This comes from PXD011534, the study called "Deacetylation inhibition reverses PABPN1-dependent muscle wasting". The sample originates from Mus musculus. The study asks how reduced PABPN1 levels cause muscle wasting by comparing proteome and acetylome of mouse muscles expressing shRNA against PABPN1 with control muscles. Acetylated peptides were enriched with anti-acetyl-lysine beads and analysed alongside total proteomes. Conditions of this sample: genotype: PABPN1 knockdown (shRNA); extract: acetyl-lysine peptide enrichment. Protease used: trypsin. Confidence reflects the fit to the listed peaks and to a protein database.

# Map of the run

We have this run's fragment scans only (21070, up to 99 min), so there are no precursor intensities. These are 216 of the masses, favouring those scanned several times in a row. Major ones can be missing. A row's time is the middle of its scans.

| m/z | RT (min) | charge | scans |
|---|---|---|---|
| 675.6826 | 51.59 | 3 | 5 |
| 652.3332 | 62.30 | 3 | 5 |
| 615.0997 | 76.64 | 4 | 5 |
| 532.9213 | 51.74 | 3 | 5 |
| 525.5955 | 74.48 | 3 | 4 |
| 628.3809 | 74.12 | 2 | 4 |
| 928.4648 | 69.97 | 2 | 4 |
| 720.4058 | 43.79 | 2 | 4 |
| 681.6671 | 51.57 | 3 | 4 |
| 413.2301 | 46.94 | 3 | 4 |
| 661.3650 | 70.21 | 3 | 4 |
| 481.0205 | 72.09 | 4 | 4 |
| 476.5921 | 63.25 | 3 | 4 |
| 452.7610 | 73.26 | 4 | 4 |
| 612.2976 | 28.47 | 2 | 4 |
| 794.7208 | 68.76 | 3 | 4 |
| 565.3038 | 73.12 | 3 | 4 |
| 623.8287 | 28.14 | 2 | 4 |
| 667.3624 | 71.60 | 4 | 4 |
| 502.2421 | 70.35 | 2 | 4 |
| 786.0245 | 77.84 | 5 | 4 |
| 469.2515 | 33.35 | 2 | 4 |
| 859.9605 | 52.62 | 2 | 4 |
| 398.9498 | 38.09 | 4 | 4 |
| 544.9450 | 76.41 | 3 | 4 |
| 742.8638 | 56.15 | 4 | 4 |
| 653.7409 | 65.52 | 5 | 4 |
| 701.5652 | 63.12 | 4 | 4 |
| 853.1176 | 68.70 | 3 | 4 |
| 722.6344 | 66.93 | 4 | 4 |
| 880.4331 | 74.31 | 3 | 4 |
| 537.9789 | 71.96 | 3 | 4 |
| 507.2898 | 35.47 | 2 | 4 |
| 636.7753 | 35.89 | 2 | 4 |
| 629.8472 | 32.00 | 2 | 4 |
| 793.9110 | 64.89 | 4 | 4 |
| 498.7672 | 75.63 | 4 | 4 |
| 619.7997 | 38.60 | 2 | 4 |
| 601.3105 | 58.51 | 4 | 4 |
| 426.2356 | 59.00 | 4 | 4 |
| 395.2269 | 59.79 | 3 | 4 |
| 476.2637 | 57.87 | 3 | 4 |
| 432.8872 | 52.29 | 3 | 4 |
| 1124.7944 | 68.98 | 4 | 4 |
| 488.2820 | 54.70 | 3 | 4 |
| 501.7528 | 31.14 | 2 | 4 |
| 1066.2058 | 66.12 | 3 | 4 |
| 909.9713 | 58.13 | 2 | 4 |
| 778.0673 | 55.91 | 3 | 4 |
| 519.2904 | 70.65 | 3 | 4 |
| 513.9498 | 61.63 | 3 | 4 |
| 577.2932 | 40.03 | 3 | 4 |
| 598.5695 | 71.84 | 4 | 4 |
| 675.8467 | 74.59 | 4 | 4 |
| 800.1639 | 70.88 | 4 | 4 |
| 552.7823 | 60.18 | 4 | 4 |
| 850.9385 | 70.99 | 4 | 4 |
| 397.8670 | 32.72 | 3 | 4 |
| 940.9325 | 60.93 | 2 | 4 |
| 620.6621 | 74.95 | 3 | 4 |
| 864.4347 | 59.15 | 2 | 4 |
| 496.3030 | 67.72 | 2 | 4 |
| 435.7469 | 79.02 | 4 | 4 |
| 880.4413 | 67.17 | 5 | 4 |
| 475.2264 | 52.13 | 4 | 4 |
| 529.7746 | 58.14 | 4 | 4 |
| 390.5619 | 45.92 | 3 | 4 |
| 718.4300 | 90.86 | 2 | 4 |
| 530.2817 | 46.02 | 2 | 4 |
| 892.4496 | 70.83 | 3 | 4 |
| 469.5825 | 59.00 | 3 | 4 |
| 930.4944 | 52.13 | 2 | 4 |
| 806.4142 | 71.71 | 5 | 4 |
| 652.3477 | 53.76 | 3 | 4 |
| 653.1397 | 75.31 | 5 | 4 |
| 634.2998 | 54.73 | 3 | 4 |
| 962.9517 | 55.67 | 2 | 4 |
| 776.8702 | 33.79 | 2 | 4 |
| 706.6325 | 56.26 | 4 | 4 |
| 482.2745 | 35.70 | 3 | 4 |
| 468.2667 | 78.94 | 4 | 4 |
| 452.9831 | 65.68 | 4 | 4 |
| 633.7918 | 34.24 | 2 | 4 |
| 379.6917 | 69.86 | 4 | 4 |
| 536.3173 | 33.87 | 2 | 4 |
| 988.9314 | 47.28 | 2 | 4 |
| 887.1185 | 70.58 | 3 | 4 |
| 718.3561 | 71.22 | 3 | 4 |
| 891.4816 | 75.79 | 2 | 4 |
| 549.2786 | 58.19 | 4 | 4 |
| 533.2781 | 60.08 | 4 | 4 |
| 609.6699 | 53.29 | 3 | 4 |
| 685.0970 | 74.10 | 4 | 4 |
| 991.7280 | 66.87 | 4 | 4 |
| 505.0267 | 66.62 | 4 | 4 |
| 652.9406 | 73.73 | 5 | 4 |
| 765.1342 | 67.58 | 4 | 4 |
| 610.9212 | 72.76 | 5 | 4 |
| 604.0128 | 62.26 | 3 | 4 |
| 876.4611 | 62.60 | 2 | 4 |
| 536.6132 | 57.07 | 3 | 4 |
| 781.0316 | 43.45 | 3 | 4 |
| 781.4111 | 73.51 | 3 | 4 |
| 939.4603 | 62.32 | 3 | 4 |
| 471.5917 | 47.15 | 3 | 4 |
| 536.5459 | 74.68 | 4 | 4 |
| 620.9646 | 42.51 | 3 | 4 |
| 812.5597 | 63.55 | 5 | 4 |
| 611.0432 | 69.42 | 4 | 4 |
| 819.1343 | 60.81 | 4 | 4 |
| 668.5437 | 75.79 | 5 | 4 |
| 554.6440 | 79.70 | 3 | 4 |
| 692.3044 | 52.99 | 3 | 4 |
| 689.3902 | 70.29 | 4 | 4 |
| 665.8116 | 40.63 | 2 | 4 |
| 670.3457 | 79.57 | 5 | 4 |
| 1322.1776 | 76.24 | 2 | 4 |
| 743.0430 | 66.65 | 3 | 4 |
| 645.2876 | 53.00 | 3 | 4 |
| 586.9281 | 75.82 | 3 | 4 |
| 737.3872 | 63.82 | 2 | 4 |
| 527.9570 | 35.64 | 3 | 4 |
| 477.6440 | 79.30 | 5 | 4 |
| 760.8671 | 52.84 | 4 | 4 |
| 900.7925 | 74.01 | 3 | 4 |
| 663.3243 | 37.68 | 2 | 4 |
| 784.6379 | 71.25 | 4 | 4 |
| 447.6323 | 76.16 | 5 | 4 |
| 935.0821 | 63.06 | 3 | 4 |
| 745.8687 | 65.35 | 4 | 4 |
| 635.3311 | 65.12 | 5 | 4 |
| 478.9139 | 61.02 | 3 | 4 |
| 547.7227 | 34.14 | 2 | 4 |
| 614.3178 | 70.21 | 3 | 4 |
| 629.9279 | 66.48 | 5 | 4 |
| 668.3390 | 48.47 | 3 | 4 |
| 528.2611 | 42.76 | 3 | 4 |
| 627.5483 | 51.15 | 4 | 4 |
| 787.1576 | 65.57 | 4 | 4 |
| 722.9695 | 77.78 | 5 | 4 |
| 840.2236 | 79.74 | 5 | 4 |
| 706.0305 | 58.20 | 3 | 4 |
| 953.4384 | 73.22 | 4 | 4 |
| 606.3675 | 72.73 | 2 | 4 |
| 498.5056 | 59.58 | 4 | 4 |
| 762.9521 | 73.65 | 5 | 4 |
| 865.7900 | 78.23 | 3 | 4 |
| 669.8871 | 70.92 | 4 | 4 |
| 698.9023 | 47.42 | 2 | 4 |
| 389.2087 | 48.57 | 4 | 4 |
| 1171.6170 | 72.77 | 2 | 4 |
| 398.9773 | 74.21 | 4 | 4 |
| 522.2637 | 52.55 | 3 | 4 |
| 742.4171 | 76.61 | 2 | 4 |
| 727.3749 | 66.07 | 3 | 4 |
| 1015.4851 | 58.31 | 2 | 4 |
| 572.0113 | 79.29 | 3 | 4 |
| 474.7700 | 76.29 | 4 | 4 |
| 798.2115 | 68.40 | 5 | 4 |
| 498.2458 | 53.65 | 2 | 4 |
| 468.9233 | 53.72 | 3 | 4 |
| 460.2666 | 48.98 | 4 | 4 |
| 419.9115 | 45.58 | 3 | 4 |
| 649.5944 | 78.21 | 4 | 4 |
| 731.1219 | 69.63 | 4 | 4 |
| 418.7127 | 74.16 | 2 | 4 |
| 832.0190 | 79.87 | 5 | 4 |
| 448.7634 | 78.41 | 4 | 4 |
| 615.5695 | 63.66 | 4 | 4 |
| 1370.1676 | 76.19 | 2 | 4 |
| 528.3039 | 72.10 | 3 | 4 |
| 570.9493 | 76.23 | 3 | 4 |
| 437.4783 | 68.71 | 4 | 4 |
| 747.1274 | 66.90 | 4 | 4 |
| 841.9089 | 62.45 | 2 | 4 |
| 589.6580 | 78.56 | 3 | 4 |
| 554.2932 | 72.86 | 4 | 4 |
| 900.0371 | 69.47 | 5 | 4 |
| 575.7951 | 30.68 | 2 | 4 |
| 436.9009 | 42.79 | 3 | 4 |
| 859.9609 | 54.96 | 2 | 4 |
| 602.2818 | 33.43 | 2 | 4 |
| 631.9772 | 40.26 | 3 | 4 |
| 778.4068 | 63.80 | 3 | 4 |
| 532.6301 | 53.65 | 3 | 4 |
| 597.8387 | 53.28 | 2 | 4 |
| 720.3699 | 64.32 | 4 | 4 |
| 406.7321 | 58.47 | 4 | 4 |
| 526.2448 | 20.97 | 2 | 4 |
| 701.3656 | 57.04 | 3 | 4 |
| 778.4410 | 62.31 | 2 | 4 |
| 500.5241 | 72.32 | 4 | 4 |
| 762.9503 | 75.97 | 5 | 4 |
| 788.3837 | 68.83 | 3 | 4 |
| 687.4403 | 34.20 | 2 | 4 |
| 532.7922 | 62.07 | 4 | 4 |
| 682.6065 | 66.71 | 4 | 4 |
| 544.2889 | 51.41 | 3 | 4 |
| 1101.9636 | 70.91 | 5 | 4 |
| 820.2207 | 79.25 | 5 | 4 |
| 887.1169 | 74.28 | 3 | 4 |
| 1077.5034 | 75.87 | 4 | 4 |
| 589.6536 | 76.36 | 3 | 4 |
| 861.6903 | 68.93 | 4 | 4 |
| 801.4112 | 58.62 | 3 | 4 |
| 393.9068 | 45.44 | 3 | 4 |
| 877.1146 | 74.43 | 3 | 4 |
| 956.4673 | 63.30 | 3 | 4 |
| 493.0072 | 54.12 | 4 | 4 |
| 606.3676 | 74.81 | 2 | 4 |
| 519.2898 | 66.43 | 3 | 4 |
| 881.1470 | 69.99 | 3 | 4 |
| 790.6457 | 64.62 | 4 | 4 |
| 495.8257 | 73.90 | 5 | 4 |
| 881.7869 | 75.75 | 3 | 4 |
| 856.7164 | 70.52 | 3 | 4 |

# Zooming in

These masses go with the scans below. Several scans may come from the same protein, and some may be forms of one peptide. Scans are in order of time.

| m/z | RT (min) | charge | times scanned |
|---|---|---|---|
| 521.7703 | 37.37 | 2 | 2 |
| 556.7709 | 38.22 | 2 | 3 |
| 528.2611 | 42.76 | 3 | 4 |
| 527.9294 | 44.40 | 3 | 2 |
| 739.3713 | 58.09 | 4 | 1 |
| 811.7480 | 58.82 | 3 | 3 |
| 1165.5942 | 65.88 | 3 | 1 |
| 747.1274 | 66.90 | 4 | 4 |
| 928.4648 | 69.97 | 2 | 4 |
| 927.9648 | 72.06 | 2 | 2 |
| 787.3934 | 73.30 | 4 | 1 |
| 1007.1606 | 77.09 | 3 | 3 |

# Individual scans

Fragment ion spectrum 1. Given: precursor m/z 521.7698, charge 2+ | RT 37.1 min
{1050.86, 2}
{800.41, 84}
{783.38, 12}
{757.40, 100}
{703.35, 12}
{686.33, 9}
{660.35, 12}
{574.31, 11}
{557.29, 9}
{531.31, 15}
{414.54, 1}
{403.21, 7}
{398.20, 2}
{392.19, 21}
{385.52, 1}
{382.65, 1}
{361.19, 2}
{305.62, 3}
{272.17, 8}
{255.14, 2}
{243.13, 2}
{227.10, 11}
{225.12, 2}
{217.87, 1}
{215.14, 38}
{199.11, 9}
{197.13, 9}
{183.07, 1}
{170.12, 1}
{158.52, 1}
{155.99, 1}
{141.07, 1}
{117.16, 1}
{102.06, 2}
Identified fragments:
| m/z | ion |
|---|---|
| 272.17 | y2 +PR |
| 403.21 | y3 +M |
| 574.31 | y4 +K[+43.0058] |
| 703.35 | y5 +E |
| 800.41 | y6 +P |
| 243.13 | b2 +EL |
| 255.14 | y2-NH3 |
| 557.29 | y4-NH3 |
| 686.33 | y5-NH3 |
| 783.38 | y6-NH3 |
| 392.19 | y6-NH3^2 |
| 225.12 | b2-H2O |
| 102.06 | a1 |
| 215.14 | a2 |
| 199.11 | internal PE-CO |
| 227.10 | internal PE |
| 398.20 | internal PEK[+43.0058] |
First choice: ELPEK[+43.0058]MPR
Estimated probability: 90%

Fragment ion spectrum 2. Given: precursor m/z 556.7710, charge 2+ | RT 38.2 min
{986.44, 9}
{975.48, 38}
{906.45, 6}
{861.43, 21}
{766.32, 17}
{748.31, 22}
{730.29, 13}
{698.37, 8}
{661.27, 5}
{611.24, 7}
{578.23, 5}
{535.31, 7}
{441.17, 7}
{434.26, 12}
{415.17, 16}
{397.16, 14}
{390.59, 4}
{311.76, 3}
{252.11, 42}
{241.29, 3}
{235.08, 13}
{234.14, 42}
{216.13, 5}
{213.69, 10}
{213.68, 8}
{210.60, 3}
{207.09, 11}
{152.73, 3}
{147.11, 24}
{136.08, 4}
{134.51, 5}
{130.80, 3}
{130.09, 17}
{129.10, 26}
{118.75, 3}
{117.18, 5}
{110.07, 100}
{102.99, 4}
Identified fragments:
| m/z | ion |
|---|---|
| 147.11 | y1 +K |
| 234.14 | y2 +S |
| 434.26 | y4 +SI |
| 535.31 | y5 +T |
| 698.37 | y6 +Y |
| 861.43 | y7 +Y |
| 975.48 | y8 +N |
| 252.11 | b2 +HN |
| 415.17 | b3 +Y |
| 578.23 | b4 +Y |
| 766.32 | b6 +TS |
| 129.10 | y1-H2O |
| 130.09 | y1-NH3 |
| 216.13 | y2-H2O |
| 235.08 | b2-NH3 |
| 397.16 | b3-H2O |
| 661.27 | b5-H2O |
| 748.31 | b6-H2O |
| 441.17 | internal NYY |
| 110.07 | immonium H |
| 136.08 | immonium Y |
First choice: HNYYTSISK
Estimated probability: 99%

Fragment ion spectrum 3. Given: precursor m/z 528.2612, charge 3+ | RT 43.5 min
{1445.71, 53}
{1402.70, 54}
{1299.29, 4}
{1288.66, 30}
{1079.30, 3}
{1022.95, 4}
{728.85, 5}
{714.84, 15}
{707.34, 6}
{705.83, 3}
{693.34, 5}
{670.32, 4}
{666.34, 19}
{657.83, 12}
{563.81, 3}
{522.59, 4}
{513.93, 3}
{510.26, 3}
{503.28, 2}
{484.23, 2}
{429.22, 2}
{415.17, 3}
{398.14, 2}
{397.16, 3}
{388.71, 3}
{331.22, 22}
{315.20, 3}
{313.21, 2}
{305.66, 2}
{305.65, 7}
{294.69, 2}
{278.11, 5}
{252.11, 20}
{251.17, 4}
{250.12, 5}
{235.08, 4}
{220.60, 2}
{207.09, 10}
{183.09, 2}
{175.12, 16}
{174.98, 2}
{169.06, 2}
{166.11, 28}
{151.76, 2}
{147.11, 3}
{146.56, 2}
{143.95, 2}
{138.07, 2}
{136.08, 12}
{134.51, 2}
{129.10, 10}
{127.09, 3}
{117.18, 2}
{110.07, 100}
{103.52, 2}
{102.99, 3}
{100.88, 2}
Relative to scan 2, the neutral mass is about 470.23 Da heavier. Shared peaks include scan 2's b2 and b3. Moved by the same mass: that scan's y8 to 1445.71 (y11 here).
Identified fragments:
| m/z | ion |
|---|---|
| 175.12 | y1 +R |
| 331.22 | y2 +R |
| 166.11 | y2^2 |
| 503.28 | y8^2 |
| 666.34 | y10^2 +YY |
| 1445.71 | y11 +N |
| 252.11 | b2 +HN |
| 415.17 | b3 +Y |
| 313.21 | y2-H2O |
| 429.22 | y3-NH3 |
| 657.83 | y10-NH3^2 |
| 714.84 | y11-NH3^2 |
| 235.08 | b2-NH3 |
| 397.16 | b3-H2O |
| 398.14 | b3-NH3 |
| 522.59 | parent-NH3^3 |
| 250.12 | internal NY-CO |
| 278.11 | internal NY |
| 110.07 | immonium H |
| 136.08 | immonium Y |
First choice: HNYYTSISK[+43.0058]DRR
Estimated probability: 65%

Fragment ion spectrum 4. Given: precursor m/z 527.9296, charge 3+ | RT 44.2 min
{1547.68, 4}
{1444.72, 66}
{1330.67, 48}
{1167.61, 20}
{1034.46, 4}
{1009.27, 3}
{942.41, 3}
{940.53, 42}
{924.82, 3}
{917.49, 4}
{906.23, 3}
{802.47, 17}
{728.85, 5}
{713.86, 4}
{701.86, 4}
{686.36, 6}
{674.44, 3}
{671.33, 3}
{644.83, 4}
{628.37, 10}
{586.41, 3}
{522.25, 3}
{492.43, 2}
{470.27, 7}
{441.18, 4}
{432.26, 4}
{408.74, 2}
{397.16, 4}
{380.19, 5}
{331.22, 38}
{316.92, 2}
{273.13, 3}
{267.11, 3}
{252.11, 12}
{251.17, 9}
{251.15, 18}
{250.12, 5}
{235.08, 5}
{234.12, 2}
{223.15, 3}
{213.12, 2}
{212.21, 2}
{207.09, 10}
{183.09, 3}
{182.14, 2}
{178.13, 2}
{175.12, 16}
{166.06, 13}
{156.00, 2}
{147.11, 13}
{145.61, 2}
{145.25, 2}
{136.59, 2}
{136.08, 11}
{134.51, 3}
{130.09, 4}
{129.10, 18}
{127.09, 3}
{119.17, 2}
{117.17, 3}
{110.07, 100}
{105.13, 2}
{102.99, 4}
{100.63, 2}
Against scan 2, the neutral mass is about 469.24 Da heavier. Recurring here: that scan's b2. Shifted by that mass: scan 2's y6 to 1167.61 (y9 here), y7 to 1330.67 (y10 here), y8 to 1444.72 (y11 here).
Identified fragments:
| m/z | ion |
|---|---|
| 175.12 | y1 +R |
| 331.22 | y2 +R |
| 408.74 | y6^2 |
| 1167.61 | y9 +YTS |
| 1330.67 | y10 +Y |
| 1444.72 | y11 +N |
| 252.11 | b2 +HN |
| 686.36 | y5-NH3 |
| 713.86 | y11-H2O^2 |
| 235.08 | b2-NH3 |
| 397.16 | b3-H2O |
| 522.25 | parent-NH3^3 |
| 441.18 | internal NYY |
| 110.07 | immonium H |
| 136.08 | immonium Y |
First choice: HNYYTSISK[+42.0106]DRR
Estimated probability: 95%

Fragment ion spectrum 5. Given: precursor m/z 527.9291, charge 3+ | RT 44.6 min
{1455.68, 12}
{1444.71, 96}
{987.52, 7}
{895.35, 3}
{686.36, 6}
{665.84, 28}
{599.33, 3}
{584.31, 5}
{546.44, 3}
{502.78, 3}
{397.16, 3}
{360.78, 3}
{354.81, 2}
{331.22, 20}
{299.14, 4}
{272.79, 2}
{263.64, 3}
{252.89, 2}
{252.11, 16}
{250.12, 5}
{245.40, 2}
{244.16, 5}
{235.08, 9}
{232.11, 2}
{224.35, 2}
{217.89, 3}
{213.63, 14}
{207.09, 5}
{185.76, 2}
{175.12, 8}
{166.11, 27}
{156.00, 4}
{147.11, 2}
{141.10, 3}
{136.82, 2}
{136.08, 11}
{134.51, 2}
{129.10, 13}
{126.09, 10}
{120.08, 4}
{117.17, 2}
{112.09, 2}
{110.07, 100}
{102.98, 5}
Same precursor as scan 4 and at about the same time. The peaks in common include that scan's b2, y1, y2 and y11.
Identified fragments:
| m/z | ion |
|---|---|
| 175.12 | y1 +R |
| 331.22 | y2 +R |
| 166.11 | y2^2 |
| 502.78 | y8^2 |
| 584.31 | y9^2 +Y |
| 665.84 | y10^2 +Y |
| 1444.71 | y11 +N |
| 252.11 | b2 +HN |
| 686.36 | y5-NH3 |
| 987.52 | y8-NH3 |
| 235.08 | b2-NH3 |
| 397.16 | b3-H2O |
| 110.07 | immonium H |
| 112.09 | immonium R-NH3 |
| 126.09 | immonium K(ac)-NH3 |
| 136.08 | immonium Y |
First choice: HNYYTSISK[+42.0106]DRR
Estimated probability: 99%

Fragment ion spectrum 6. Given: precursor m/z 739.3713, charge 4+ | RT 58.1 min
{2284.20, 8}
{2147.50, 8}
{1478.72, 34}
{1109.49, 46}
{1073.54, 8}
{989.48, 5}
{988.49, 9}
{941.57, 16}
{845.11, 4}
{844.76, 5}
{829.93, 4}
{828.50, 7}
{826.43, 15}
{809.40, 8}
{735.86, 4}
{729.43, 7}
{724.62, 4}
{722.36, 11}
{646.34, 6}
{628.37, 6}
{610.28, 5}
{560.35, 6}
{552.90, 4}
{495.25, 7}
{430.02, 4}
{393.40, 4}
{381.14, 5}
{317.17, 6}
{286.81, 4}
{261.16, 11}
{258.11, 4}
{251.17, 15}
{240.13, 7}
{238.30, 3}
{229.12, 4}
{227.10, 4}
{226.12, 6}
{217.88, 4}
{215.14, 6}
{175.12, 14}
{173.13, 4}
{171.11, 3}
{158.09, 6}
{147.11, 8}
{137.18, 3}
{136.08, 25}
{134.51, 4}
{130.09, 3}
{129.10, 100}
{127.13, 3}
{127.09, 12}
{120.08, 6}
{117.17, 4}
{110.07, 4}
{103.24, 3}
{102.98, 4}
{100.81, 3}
Identified fragments:
| m/z | ion |
|---|---|
| 147.11 | y1 +K |
| 261.16 | y2 +N |
| 495.25 | y4 +AY |
| 610.28 | y5 +D |
| 1109.49 | y9 |
| 988.49 | y16^2 |
| 1073.54 | y17^2 +K[+42.0106] |
| 646.34 | b6 |
| 809.40 | b7 +Y |
| 129.10 | y1-H2O |
| 130.09 | y1-NH3 |
| 240.13 | b2-H2O |
| 110.07 | immonium H |
| 120.08 | immonium F |
| 136.08 | immonium Y |
First choice: KETSSLYK[+42.0106]LQFHNVKPEC[+57.0215]LDAYNK
Estimated probability: 85%

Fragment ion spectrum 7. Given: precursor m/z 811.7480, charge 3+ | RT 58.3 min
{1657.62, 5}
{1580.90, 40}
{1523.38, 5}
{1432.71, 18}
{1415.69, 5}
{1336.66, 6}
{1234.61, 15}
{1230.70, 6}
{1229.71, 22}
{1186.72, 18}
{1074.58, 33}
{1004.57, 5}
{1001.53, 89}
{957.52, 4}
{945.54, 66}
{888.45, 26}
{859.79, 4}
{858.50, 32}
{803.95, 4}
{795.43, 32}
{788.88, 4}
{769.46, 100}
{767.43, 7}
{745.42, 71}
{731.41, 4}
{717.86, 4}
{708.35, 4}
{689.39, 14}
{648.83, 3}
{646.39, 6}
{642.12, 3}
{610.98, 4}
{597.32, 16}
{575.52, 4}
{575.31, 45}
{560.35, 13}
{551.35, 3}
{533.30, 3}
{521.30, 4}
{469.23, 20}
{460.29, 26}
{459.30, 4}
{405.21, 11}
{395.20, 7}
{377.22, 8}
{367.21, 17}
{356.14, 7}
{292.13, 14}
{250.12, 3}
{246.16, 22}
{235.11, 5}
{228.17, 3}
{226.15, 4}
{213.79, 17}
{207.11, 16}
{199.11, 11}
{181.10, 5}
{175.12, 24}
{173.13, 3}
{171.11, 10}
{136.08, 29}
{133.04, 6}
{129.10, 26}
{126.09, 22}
Identified fragments:
| m/z | ion |
|---|---|
| 175.12 | y1 +R |
| 246.16 | y2 +A |
| 460.29 | y4 +TI |
| 575.31 | y5 +D |
| 745.42 | y6 +K[+42.0106] |
| 858.50 | y7 +L |
| 945.54 | y8 +S |
| 1074.58 | y9 +E |
| 1234.61 | y10 +C[+57.0215] |
| 1432.71 | y12 +PT |
| 235.11 | b2 +YA |
| 292.13 | b3 +G |
| 405.21 | b4 +L |
| 533.30 | b5 +K |
| 888.45 | b8 +PEE |
| 1001.53 | b9 +L |
| 1415.69 | y12-NH3 |
| 207.11 | a2 |
| 377.22 | a4 |
| 171.11 | internal GL |
| 181.10 | internal PT-H2O |
| 199.11 | internal PT |
| 226.15 | internal KP |
| 356.14 | internal PEE |
| 469.23 | internal PEEL |
| 126.09 | immonium K(ac)-NH3 |
| 133.04 | immonium C(cam) |
| 136.08 | immonium Y |
First choice: YAGLKPEELPTC[+57.0215]ESLK[+42.0106]DTIAR
Estimated probability: 99%

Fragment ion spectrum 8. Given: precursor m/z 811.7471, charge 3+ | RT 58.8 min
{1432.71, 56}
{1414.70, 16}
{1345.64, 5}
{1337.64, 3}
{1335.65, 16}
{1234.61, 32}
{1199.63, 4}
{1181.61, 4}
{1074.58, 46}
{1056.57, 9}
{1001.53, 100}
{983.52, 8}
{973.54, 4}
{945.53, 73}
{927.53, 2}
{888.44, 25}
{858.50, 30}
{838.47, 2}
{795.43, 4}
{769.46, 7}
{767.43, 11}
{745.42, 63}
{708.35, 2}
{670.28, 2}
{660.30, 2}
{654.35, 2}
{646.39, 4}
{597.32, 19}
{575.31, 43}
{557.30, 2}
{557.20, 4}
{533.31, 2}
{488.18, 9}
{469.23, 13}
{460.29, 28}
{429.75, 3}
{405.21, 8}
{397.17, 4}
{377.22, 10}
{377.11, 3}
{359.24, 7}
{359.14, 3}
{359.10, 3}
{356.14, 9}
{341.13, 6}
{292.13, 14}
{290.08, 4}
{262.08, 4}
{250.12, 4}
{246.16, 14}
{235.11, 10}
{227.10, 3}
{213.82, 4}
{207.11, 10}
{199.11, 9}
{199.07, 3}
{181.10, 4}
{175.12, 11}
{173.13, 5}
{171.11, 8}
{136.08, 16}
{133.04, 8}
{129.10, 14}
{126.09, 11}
The same precursor as scan 7 and at about the same time. Recurring here: scan 7's y4, y5, y6, y7, y8, y9, y10 and y12.
Identified fragments:
| m/z | ion |
|---|---|
| 175.12 | y1 +R |
| 246.16 | y2 +A |
| 359.24 | y3 +I |
| 460.29 | y4 +T |
| 575.31 | y5 +D |
| 745.42 | y6 +K[+42.0106] |
| 858.50 | y7 +L |
| 429.75 | y7^2 |
| 945.53 | y8 +S |
| 1074.58 | y9 +E |
| 1234.61 | y10 +C[+57.0215] |
| 1335.65 | y11 +T |
| 1432.71 | y12 +P |
| 235.11 | b2 +YA |
| 292.13 | b3 +G |
| 405.21 | b4 +L |
| 533.31 | b5 +K |
| 888.44 | b8 +PEE |
| 1001.53 | b9 +L |
| 1199.63 | b11 +PT |
| 557.30 | y5-H2O |
| 927.53 | y8-H2O |
| 1056.57 | y9-H2O |
| 1414.70 | y12-H2O |
| 983.52 | b9-H2O |
| 1181.61 | b11-H2O |
| 207.11 | a2 |
| 377.22 | a4 |
| 973.54 | a9 |
| 171.11 | internal GL |
| 181.10 | internal PT-H2O |
| 199.11 | internal PT |
| 227.10 | internal PE |
| 262.08 | internal TC[+57.0215] |
| 290.08 | internal C[+57.0215]E |
| 341.13 | internal PTC[+57.0215]-H2O |
| 356.14 | internal PEE |
| 359.10 | internal C[+57.0215]ES-H2O |
| 359.14 | internal PTC[+57.0215] |
| 377.11 | internal C[+57.0215]ES |
| 469.23 | internal PEEL |
| 488.18 | internal PTC[+57.0215]E |
| 126.09 | immonium K(ac)-NH3 |
| 133.04 | immonium C(cam) |
| 136.08 | immonium Y |
First choice: YAGLKPEELPTC[+57.0215]ESLK[+42.0106]DTIAR
Estimated probability: 99%

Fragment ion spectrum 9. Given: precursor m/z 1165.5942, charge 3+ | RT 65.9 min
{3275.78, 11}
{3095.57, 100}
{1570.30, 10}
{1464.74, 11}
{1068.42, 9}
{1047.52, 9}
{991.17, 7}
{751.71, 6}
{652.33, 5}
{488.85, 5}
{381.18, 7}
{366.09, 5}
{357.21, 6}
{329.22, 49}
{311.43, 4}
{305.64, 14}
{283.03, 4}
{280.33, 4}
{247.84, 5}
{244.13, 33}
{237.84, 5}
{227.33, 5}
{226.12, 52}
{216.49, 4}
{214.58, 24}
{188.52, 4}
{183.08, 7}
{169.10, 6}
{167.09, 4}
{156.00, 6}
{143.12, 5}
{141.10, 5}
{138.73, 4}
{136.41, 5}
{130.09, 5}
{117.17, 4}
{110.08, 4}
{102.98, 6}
Identified fragments: none made
First choice: unidentified

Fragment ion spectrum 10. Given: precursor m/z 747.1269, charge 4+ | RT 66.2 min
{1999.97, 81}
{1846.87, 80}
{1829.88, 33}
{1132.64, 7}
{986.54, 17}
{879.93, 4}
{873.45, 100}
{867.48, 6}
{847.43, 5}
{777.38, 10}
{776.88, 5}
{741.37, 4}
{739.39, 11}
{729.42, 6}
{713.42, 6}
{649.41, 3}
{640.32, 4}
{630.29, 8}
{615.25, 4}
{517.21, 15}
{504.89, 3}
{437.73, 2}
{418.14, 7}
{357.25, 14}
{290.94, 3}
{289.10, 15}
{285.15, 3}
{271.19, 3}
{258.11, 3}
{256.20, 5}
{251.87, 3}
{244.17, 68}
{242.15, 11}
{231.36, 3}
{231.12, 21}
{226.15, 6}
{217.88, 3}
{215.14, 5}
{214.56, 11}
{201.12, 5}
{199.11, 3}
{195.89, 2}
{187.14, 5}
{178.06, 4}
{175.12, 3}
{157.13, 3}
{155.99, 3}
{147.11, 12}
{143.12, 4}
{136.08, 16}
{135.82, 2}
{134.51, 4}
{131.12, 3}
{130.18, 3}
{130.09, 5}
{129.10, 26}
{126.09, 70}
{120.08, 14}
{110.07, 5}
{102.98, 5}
Identified fragments:
| m/z | ion |
|---|---|
| 147.11 | y1 +K |
| 244.17 | y2 +P |
| 357.25 | y3 +L |
| 713.42 | y6 +QEV |
| 873.45 | y7 +C[+57.0215] |
| 986.54 | y8 +I |
| 242.15 | b2 +LQ |
| 640.32 | b5 +FHN |
| 739.39 | b6 +V |
| 867.48 | b7 +K |
| 741.37 | b12^2 |
| 776.88 | b13^2 +A |
| 1829.88 | b15 +YN |
| 1999.97 | b16 +K[+42.0106] |
| 129.10 | y1-H2O |
| 130.09 | y1-NH3 |
| 226.15 | y2-H2O |
| 258.11 | internal QE |
| 285.15 | internal NK[+42.0106] |
| 289.10 | internal C[+57.0215]Q |
| 418.14 | internal C[+57.0215]QE |
| 517.21 | internal C[+57.0215]QEV |
| 615.25 | internal PEC[+57.0215]LD |
| 110.07 | immonium H |
| 120.08 | immonium F |
| 126.09 | immonium K(ac)-NH3 |
| 136.08 | immonium Y |
| 143.12 | immonium K(ac) |
First choice: LQFHNVKPEC[+57.0215]LDAYNK[+42.0106]IC[+57.0215]QEVLPK
Estimated probability: 99%

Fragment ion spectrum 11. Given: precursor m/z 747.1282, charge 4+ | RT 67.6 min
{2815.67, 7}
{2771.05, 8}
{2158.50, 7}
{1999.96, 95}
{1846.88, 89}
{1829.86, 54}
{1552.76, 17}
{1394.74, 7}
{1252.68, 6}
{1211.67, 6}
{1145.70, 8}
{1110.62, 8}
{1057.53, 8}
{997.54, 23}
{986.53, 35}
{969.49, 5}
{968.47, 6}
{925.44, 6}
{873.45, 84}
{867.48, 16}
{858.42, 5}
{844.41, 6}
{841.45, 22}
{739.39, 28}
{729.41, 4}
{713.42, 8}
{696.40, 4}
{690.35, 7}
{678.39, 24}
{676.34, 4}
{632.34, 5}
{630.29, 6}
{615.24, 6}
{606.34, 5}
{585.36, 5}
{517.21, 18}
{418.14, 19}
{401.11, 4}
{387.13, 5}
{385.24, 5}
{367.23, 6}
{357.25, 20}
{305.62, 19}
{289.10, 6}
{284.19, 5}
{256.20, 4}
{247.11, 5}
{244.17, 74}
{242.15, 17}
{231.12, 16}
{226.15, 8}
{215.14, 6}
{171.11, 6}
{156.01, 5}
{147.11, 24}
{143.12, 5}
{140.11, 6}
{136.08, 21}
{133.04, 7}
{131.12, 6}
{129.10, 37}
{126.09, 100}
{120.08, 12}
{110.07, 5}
Same precursor as scan 10. Recurring here: that scan's b15, b16, y1, y2, y3, y6, y7 and y8.
Identified fragments:
| m/z | ion |
|---|---|
| 147.11 | y1 +K |
| 244.17 | y2 +P |
| 357.25 | y3 +L |
| 585.36 | y5 +EV |
| 713.42 | y6 +Q |
| 873.45 | y7 +C[+57.0215] |
| 986.53 | y8 +I |
| 242.15 | b2 +LQ |
| 739.39 | b6 |
| 867.48 | b7 +K |
| 1552.76 | b13 |
| 858.42 | b14^2 +Y |
| 1829.86 | b15 +N |
| 1999.96 | b16 +K[+42.0106] |
| 129.10 | y1-H2O |
| 226.15 | y2-H2O |
| 696.40 | y6-NH3 |
| 1252.68 | y10-H2O |
| 256.20 | internal K[+42.0106]I-CO |
| 284.19 | internal K[+42.0106]I |
| 289.10 | internal C[+57.0215]Q |
| 387.13 | internal PEC[+57.0215] |
| 418.14 | internal C[+57.0215]QE |
| 517.21 | internal C[+57.0215]QEV |
| 615.24 | internal PEC[+57.0215]LD |
| 110.07 | immonium H |
| 120.08 | immonium F |
| 126.09 | immonium K(ac)-NH3 |
| 133.04 | immonium C(cam) |
| 136.08 | immonium Y |
| 143.12 | immonium K(ac) |
First choice: LQFHNVKPEC[+57.0215]LDAYNK[+42.0106]IC[+57.0215]QEVLPK
Estimated probability: 99%

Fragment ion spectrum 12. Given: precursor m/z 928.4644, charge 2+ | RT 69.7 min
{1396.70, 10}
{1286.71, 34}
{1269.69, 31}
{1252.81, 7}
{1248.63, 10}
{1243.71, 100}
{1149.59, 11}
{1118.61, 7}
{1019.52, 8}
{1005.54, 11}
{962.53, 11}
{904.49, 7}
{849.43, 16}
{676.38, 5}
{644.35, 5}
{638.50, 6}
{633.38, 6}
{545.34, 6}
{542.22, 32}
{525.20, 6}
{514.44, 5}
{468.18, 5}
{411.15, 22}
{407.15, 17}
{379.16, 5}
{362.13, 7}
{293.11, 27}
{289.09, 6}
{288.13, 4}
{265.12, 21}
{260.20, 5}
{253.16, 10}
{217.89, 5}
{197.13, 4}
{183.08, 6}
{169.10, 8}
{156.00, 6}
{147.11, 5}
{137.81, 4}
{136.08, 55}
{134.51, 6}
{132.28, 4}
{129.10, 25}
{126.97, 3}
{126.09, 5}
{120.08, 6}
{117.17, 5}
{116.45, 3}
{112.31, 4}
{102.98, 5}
Identified fragments:
| m/z | ion |
|---|---|
| 147.11 | y1 +K |
| 260.20 | y2 +L |
| 545.34 | y4 +NK[+43.0058] |
| 676.38 | y5 +M |
| 904.49 | y7 +EV |
| 1005.54 | y8 +T |
| 1118.61 | y9 +L |
| 1286.71 | y11 +PA |
| 293.11 | b2 +YE |
| 407.15 | b4 +GG |
| 129.10 | y1-H2O |
| 1269.69 | y11-NH3 |
| 265.12 | a2 |
| 379.16 | a4 |
| 136.08 | immonium Y |
First choice: YEGGYPALTEVMNK[+43.0058]LK
Estimated probability: 90%

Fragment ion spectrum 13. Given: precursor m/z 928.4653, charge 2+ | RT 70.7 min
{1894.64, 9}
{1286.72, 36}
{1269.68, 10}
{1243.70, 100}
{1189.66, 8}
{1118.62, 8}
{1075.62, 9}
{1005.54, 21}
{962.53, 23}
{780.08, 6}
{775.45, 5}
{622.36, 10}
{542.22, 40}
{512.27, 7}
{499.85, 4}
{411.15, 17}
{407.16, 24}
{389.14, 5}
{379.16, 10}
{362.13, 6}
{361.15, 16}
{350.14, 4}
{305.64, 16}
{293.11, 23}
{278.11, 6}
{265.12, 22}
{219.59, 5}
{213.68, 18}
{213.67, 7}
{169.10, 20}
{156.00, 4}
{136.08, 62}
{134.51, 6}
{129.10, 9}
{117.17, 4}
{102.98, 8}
Same precursor as scan 12. The peaks in common include that scan's b2, b4, y8, y9 and y11.
Identified fragments:
| m/z | ion |
|---|---|
| 775.45 | y6 |
| 1005.54 | y8 +TE |
| 1118.62 | y9 +L |
| 1189.66 | y10 +A |
| 1286.72 | y11 +P |
| 293.11 | b2 +YE |
| 350.14 | b3 +G |
| 407.16 | b4 +G |
| 129.10 | y1-H2O |
| 1269.68 | y11-NH3 |
| 389.14 | b4-H2O |
| 265.12 | a2 |
| 379.16 | a4 |
| 278.11 | internal GGY |
| 512.27 | internal PALTE |
| 136.08 | immonium Y |
First choice: YEGGYPALTEVMNK[+43.0058]LK
Estimated probability: 85%

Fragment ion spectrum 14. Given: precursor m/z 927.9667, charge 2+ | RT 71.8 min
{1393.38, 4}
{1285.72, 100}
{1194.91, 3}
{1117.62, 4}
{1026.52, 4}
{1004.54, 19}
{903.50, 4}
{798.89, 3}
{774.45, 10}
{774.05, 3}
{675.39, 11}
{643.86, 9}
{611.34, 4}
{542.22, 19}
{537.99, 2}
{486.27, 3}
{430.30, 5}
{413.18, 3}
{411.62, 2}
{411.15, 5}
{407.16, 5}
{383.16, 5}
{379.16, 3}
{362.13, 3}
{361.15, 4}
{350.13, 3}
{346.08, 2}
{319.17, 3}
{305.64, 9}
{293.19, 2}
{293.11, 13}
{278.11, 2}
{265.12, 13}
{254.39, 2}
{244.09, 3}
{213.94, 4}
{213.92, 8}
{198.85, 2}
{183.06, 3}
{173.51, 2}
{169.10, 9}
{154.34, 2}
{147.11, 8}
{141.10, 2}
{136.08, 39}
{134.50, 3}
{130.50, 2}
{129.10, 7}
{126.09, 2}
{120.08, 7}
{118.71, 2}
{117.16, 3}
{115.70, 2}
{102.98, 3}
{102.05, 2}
Compared with scan 12, this peptide measures about 1.00 Da lighter. Recurring here: scan 12's b2, b4 and y1. Moved by the same mass: that scan's y5 to 675.39, y7 to 903.50, y8 to 1004.54, y9 to 1117.62, y11 to 1285.72.
Identified fragments:
| m/z | ion |
|---|---|
| 147.11 | y1 +K |
| 430.30 | y3 +K[+42.0106]L |
| 675.39 | y5 +MN |
| 774.45 | y6 +V |
| 903.50 | y7 +E |
| 1004.54 | y8 +T |
| 1117.62 | y9 +L |
| 1285.72 | y11 +PA |
| 293.11 | b2 +YE |
| 350.13 | b3 +G |
| 407.16 | b4 +G |
| 129.10 | y1-H2O |
| 265.12 | a2 |
| 379.16 | a4 |
| 141.10 | internal PA-CO |
| 169.10 | internal PA |
| 244.09 | internal EGG |
| 278.11 | internal GGY |
| 611.34 | internal PALTEV |
| 126.09 | immonium K(ac)-NH3 |
| 136.08 | immonium Y |
First choice: YEGGYPALTEVMNK[+42.0106]LK
Estimated probability: 99%

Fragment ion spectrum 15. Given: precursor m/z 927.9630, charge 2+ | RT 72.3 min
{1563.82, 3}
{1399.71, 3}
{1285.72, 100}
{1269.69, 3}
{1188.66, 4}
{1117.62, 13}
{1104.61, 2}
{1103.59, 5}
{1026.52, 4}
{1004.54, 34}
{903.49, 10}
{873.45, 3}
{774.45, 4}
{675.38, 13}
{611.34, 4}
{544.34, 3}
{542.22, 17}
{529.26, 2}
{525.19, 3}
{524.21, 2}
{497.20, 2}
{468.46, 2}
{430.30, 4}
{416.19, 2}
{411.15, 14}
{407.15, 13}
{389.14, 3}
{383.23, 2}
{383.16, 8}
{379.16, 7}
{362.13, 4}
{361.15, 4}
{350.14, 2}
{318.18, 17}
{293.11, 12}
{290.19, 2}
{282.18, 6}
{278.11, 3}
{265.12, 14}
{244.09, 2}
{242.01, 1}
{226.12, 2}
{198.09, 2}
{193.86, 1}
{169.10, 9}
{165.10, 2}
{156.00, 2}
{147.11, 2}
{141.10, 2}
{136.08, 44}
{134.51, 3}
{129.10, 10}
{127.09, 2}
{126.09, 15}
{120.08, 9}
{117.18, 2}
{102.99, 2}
The same precursor as scan 14 and at about the same time. Shared peaks include that scan's y1, y3, y5, y6, y7, y8, y9 and y11.
Identified fragments:
| m/z | ion |
|---|---|
| 147.11 | y1 +K |
| 430.30 | y3 +K[+42.0106]L |
| 544.34 | y4 +N |
| 675.38 | y5 +M |
| 774.45 | y6 +V |
| 903.49 | y7 +E |
| 1004.54 | y8 +T |
| 1117.62 | y9 +L |
| 1188.66 | y10 +A |
| 1285.72 | y11 +P |
| 293.11 | b2 +YE |
| 350.14 | b3 +G |
| 407.15 | b4 +G |
| 129.10 | y1-H2O |
| 389.14 | b4-H2O |
| 265.12 | a2 |
| 379.16 | a4 |
| 141.10 | internal PA-CO |
| 169.10 | internal PA |
| 244.09 | internal EGG |
| 278.11 | internal GGY |
| 282.18 | internal PAL |
| 383.23 | internal PALT |
| 416.19 | internal MNK[+42.0106] |
| 611.34 | internal PALTEV |
| 126.09 | immonium K(ac)-NH3 |
| 136.08 | immonium Y |
| 127.09 | immonium K(ac)-NH3 iso1 |
First choice: YEGGYPALTEVMNK[+42.0106]LK
Estimated probability: 99%

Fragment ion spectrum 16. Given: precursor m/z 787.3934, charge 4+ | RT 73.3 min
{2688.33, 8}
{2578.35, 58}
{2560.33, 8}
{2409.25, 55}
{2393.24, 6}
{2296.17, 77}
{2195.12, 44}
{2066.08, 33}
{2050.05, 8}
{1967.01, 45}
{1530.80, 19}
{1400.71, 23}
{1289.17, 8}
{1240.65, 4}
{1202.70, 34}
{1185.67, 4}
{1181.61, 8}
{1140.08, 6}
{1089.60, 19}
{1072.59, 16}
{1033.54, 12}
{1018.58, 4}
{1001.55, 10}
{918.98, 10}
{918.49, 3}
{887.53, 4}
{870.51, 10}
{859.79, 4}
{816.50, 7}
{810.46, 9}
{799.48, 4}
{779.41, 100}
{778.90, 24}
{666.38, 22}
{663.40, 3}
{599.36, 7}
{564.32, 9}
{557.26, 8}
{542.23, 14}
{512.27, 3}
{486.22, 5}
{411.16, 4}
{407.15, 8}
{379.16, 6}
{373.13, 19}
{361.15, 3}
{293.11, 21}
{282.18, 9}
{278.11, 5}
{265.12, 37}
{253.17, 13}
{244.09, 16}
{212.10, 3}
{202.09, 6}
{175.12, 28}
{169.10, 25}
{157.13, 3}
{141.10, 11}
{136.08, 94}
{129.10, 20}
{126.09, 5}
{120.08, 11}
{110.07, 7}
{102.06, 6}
Against scan 14, the neutral mass is about 1291.63 Da heavier. The peaks in common include that scan's b2 and b4. Moved by the same mass: that scan's y5 to 1967.01 (y15 here), y6 to 2066.08 (y16 here), y7 to 2195.12 (y17 here), y8 to 2296.17 (y18 here), y9 to 2409.25 (y19 here).
Identified fragments:
| m/z | ion |
|---|---|
| 564.32 | y4 |
| 663.40 | y5 +V |
| 810.46 | y6 +F |
| 1181.61 | y9 +NQE |
| 918.49 | y14^2 |
| 1967.01 | y15 +M |
| 2066.08 | y16 +V |
| 1033.54 | y16^2 |
| 2195.12 | y17 +E |
| 2296.17 | y18 +T |
| 2409.25 | y19 +L |
| 1240.65 | y20^2 +A |
| 1289.17 | y21^2 +P |
| 859.79 | y21^3 |
| 293.11 | b2 +YE |
| 407.15 | b4 +GG |
| 129.10 | y1-H2O |
| 1140.08 | y18-NH3^2 |
| 2560.33 | y21-NH3 |
| 265.12 | a2 |
| 379.16 | a4 |
| 141.10 | internal PA-CO |
| 169.10 | internal PA |
| 244.09 | internal EN |
| 278.11 | internal GGY |
| 282.18 | internal PAL |
| 512.27 | internal PALTE |
| 102.06 | immonium E |
| 120.08 | immonium F |
| 126.09 | immonium K(ac)-NH3 |
| 136.08 | immonium Y |
First choice: YEGGYPALTEVMNKLK[+42.0106]ENQEFVNFRK
Estimated probability: 50%
Other possibilities: YEGGYPALTEVMNK[+42.0106]LKENQEFVNFRK, 45%
Too few site-determining ions to place the modification firmly.

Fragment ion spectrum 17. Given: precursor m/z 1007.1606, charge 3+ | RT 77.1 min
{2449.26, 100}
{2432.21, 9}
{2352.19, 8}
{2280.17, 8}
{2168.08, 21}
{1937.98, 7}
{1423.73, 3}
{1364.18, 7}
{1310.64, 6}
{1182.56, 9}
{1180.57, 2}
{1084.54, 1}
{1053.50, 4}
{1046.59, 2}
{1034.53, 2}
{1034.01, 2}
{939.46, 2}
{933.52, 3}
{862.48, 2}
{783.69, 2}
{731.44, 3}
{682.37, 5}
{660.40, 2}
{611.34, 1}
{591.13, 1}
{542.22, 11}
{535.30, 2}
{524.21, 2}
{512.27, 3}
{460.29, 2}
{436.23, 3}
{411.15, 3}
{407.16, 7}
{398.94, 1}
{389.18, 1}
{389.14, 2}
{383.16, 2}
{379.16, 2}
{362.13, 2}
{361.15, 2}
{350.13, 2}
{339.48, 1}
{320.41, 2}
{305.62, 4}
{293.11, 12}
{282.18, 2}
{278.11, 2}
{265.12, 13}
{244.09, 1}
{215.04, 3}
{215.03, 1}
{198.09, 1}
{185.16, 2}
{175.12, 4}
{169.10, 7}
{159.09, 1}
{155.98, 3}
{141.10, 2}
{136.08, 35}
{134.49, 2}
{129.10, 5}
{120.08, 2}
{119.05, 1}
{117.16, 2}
Identified fragments:
| m/z | ion |
|---|---|
| 175.12 | y1 +R |
| 436.23 | y3 +NF |
| 535.30 | y4 +V |
| 682.37 | y5 +F |
| 939.46 | y7 +QE |
| 1053.50 | y8 +N |
| 1182.56 | y9 +E |
| 1310.64 | y10 +K |
| 1423.73 | y11 +L |
| 1937.98 | y15 |
| 1034.01 | y16^2 +E |
| 2168.08 | y17 +T |
| 1084.54 | y17^2 |
| 2352.19 | y19 +AL |
| 2449.26 | y20 +P |
| 293.11 | b2 +YE |
| 350.13 | b3 +G |
| 407.16 | b4 +G |
| 2432.21 | y20-NH3 |
| 389.14 | b4-H2O |
| 265.12 | a2 |
| 379.16 | a4 |
| 141.10 | internal PA-CO |
| 169.10 | internal PA |
| 244.09 | internal EN |
| 278.11 | internal GGY |
| 282.18 | internal PAL |
| 389.18 | internal GYPA |
| 512.27 | internal PALTE |
| 611.34 | internal PALTEV |
| 120.08 | immonium F |
| 136.08 | immonium Y |
First choice: YEGGYPALTEVMNK[+42.0106]LKENQEFVNFR selected as M+1
Estimated probability: 99%

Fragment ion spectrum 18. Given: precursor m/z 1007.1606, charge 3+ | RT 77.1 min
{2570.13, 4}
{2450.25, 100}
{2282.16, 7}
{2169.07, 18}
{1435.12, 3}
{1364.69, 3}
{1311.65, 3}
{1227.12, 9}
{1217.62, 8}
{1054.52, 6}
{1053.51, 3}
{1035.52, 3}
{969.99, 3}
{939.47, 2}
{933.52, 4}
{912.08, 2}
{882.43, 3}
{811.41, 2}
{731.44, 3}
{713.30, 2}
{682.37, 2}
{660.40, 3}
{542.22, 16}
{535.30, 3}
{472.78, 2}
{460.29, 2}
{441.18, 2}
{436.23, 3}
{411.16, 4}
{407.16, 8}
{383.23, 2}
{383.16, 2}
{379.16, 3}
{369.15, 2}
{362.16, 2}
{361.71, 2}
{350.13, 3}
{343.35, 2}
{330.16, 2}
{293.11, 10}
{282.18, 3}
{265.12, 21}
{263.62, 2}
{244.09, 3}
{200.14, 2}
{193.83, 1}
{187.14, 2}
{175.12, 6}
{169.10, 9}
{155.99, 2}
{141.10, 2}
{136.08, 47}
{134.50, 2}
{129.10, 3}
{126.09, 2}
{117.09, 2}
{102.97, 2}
Compared with scan 13, the neutral mass is about 1163.54 Da heavier. Recurring here: scan 13's b2, b3 and b4. Shifted by that mass: that scan's y8 to 2169.07 (y17 here), y9 to 2282.16 (y18 here), y11 to 2450.25 (y20 here).
Identified fragments:
| m/z | ion |
|---|---|
| 175.12 | y1 +R |
| 436.23 | y3 +NF |
| 535.30 | y4 +V |
| 682.37 | y5 +F |
| 811.41 | y6 +E |
| 939.47 | y7 +Q |
| 1053.51 | y8 +N |
| 969.99 | y15^2 |
| 2169.07 | y17 +TE |
| 2282.16 | y18 +L |
| 2450.25 | y20 +PA |
| 293.11 | b2 +YE |
| 350.13 | b3 +G |
| 407.16 | b4 +G |
| 265.12 | a2 |
| 379.16 | a4 |
| 141.10 | internal PA-CO |
| 169.10 | internal PA |
| 244.09 | internal EN |
| 282.18 | internal PAL |
| 330.16 | internal TEV |
| 383.23 | internal PALT |
| 136.08 | immonium Y |
First choice: YEGGYPALTEVMNK[+43.0058]LKENQEFVNFR
Estimated probability: 55%
Other possibilities: YEGGYPALTEVMNKLK[+43.0058]ENQEFVNFR, 30%
Too few site-determining ions to place the modification firmly.

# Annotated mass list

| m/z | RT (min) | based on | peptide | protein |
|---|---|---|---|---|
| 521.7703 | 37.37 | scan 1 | ELPEK[+43.0058]MPR | Dcn |
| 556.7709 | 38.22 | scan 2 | HNYYTSISK | Pgam2 |
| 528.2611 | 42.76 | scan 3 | HNYYTSISK[+43.0058]DRR (uncertain) | Pgam2, if the peptide is right |
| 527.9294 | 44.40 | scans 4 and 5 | HNYYTSISK[+42.0106]DRR | Pgam2 |
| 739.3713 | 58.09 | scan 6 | KETSSLYK[+42.0106]LQFHNVKPEC[+57.0215]LDAYNK | Nipsnap2 |
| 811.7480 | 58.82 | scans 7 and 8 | YAGLKPEELPTC[+57.0215]ESLK[+42.0106]DTIAR | Pgam2 |
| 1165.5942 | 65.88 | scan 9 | unassigned | - |
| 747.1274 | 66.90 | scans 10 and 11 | LQFHNVKPEC[+57.0215]LDAYNK[+42.0106]IC[+57.0215]QEVLPK | Nipsnap2 |
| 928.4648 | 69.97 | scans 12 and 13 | YEGGYPALTEVMNK[+43.0058]LK | Nipsnap2 |
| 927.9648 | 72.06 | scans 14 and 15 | YEGGYPALTEVMNK[+42.0106]LK | Nipsnap2 |
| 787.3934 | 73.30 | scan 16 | YEGGYPALTEVMNKLK[+42.0106]ENQEFVNFRK (site uncertain) | Nipsnap2 |
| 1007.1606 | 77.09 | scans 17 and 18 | YEGGYPALTEVMNK[+42.0106]LKENQEFVNFR selected as M+1 | Nipsnap2 |

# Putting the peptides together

- Scans 2, 4, 5, 7 and 8: 3 peptides of Phosphoglycerate mutase 2 (Pgam2, O70250). These scans cover residues 130-162 of its 253 residues. Scan 3 may belong here too.
- Scans 6, 10, 11, 12, 13, 14, 15, 16, 17 and 18: 5 peptides of Protein NipSnap homolog 2 (Nipsnap2, O55126). These scans cover residues 63-94 and 125-150 of its 281 residues.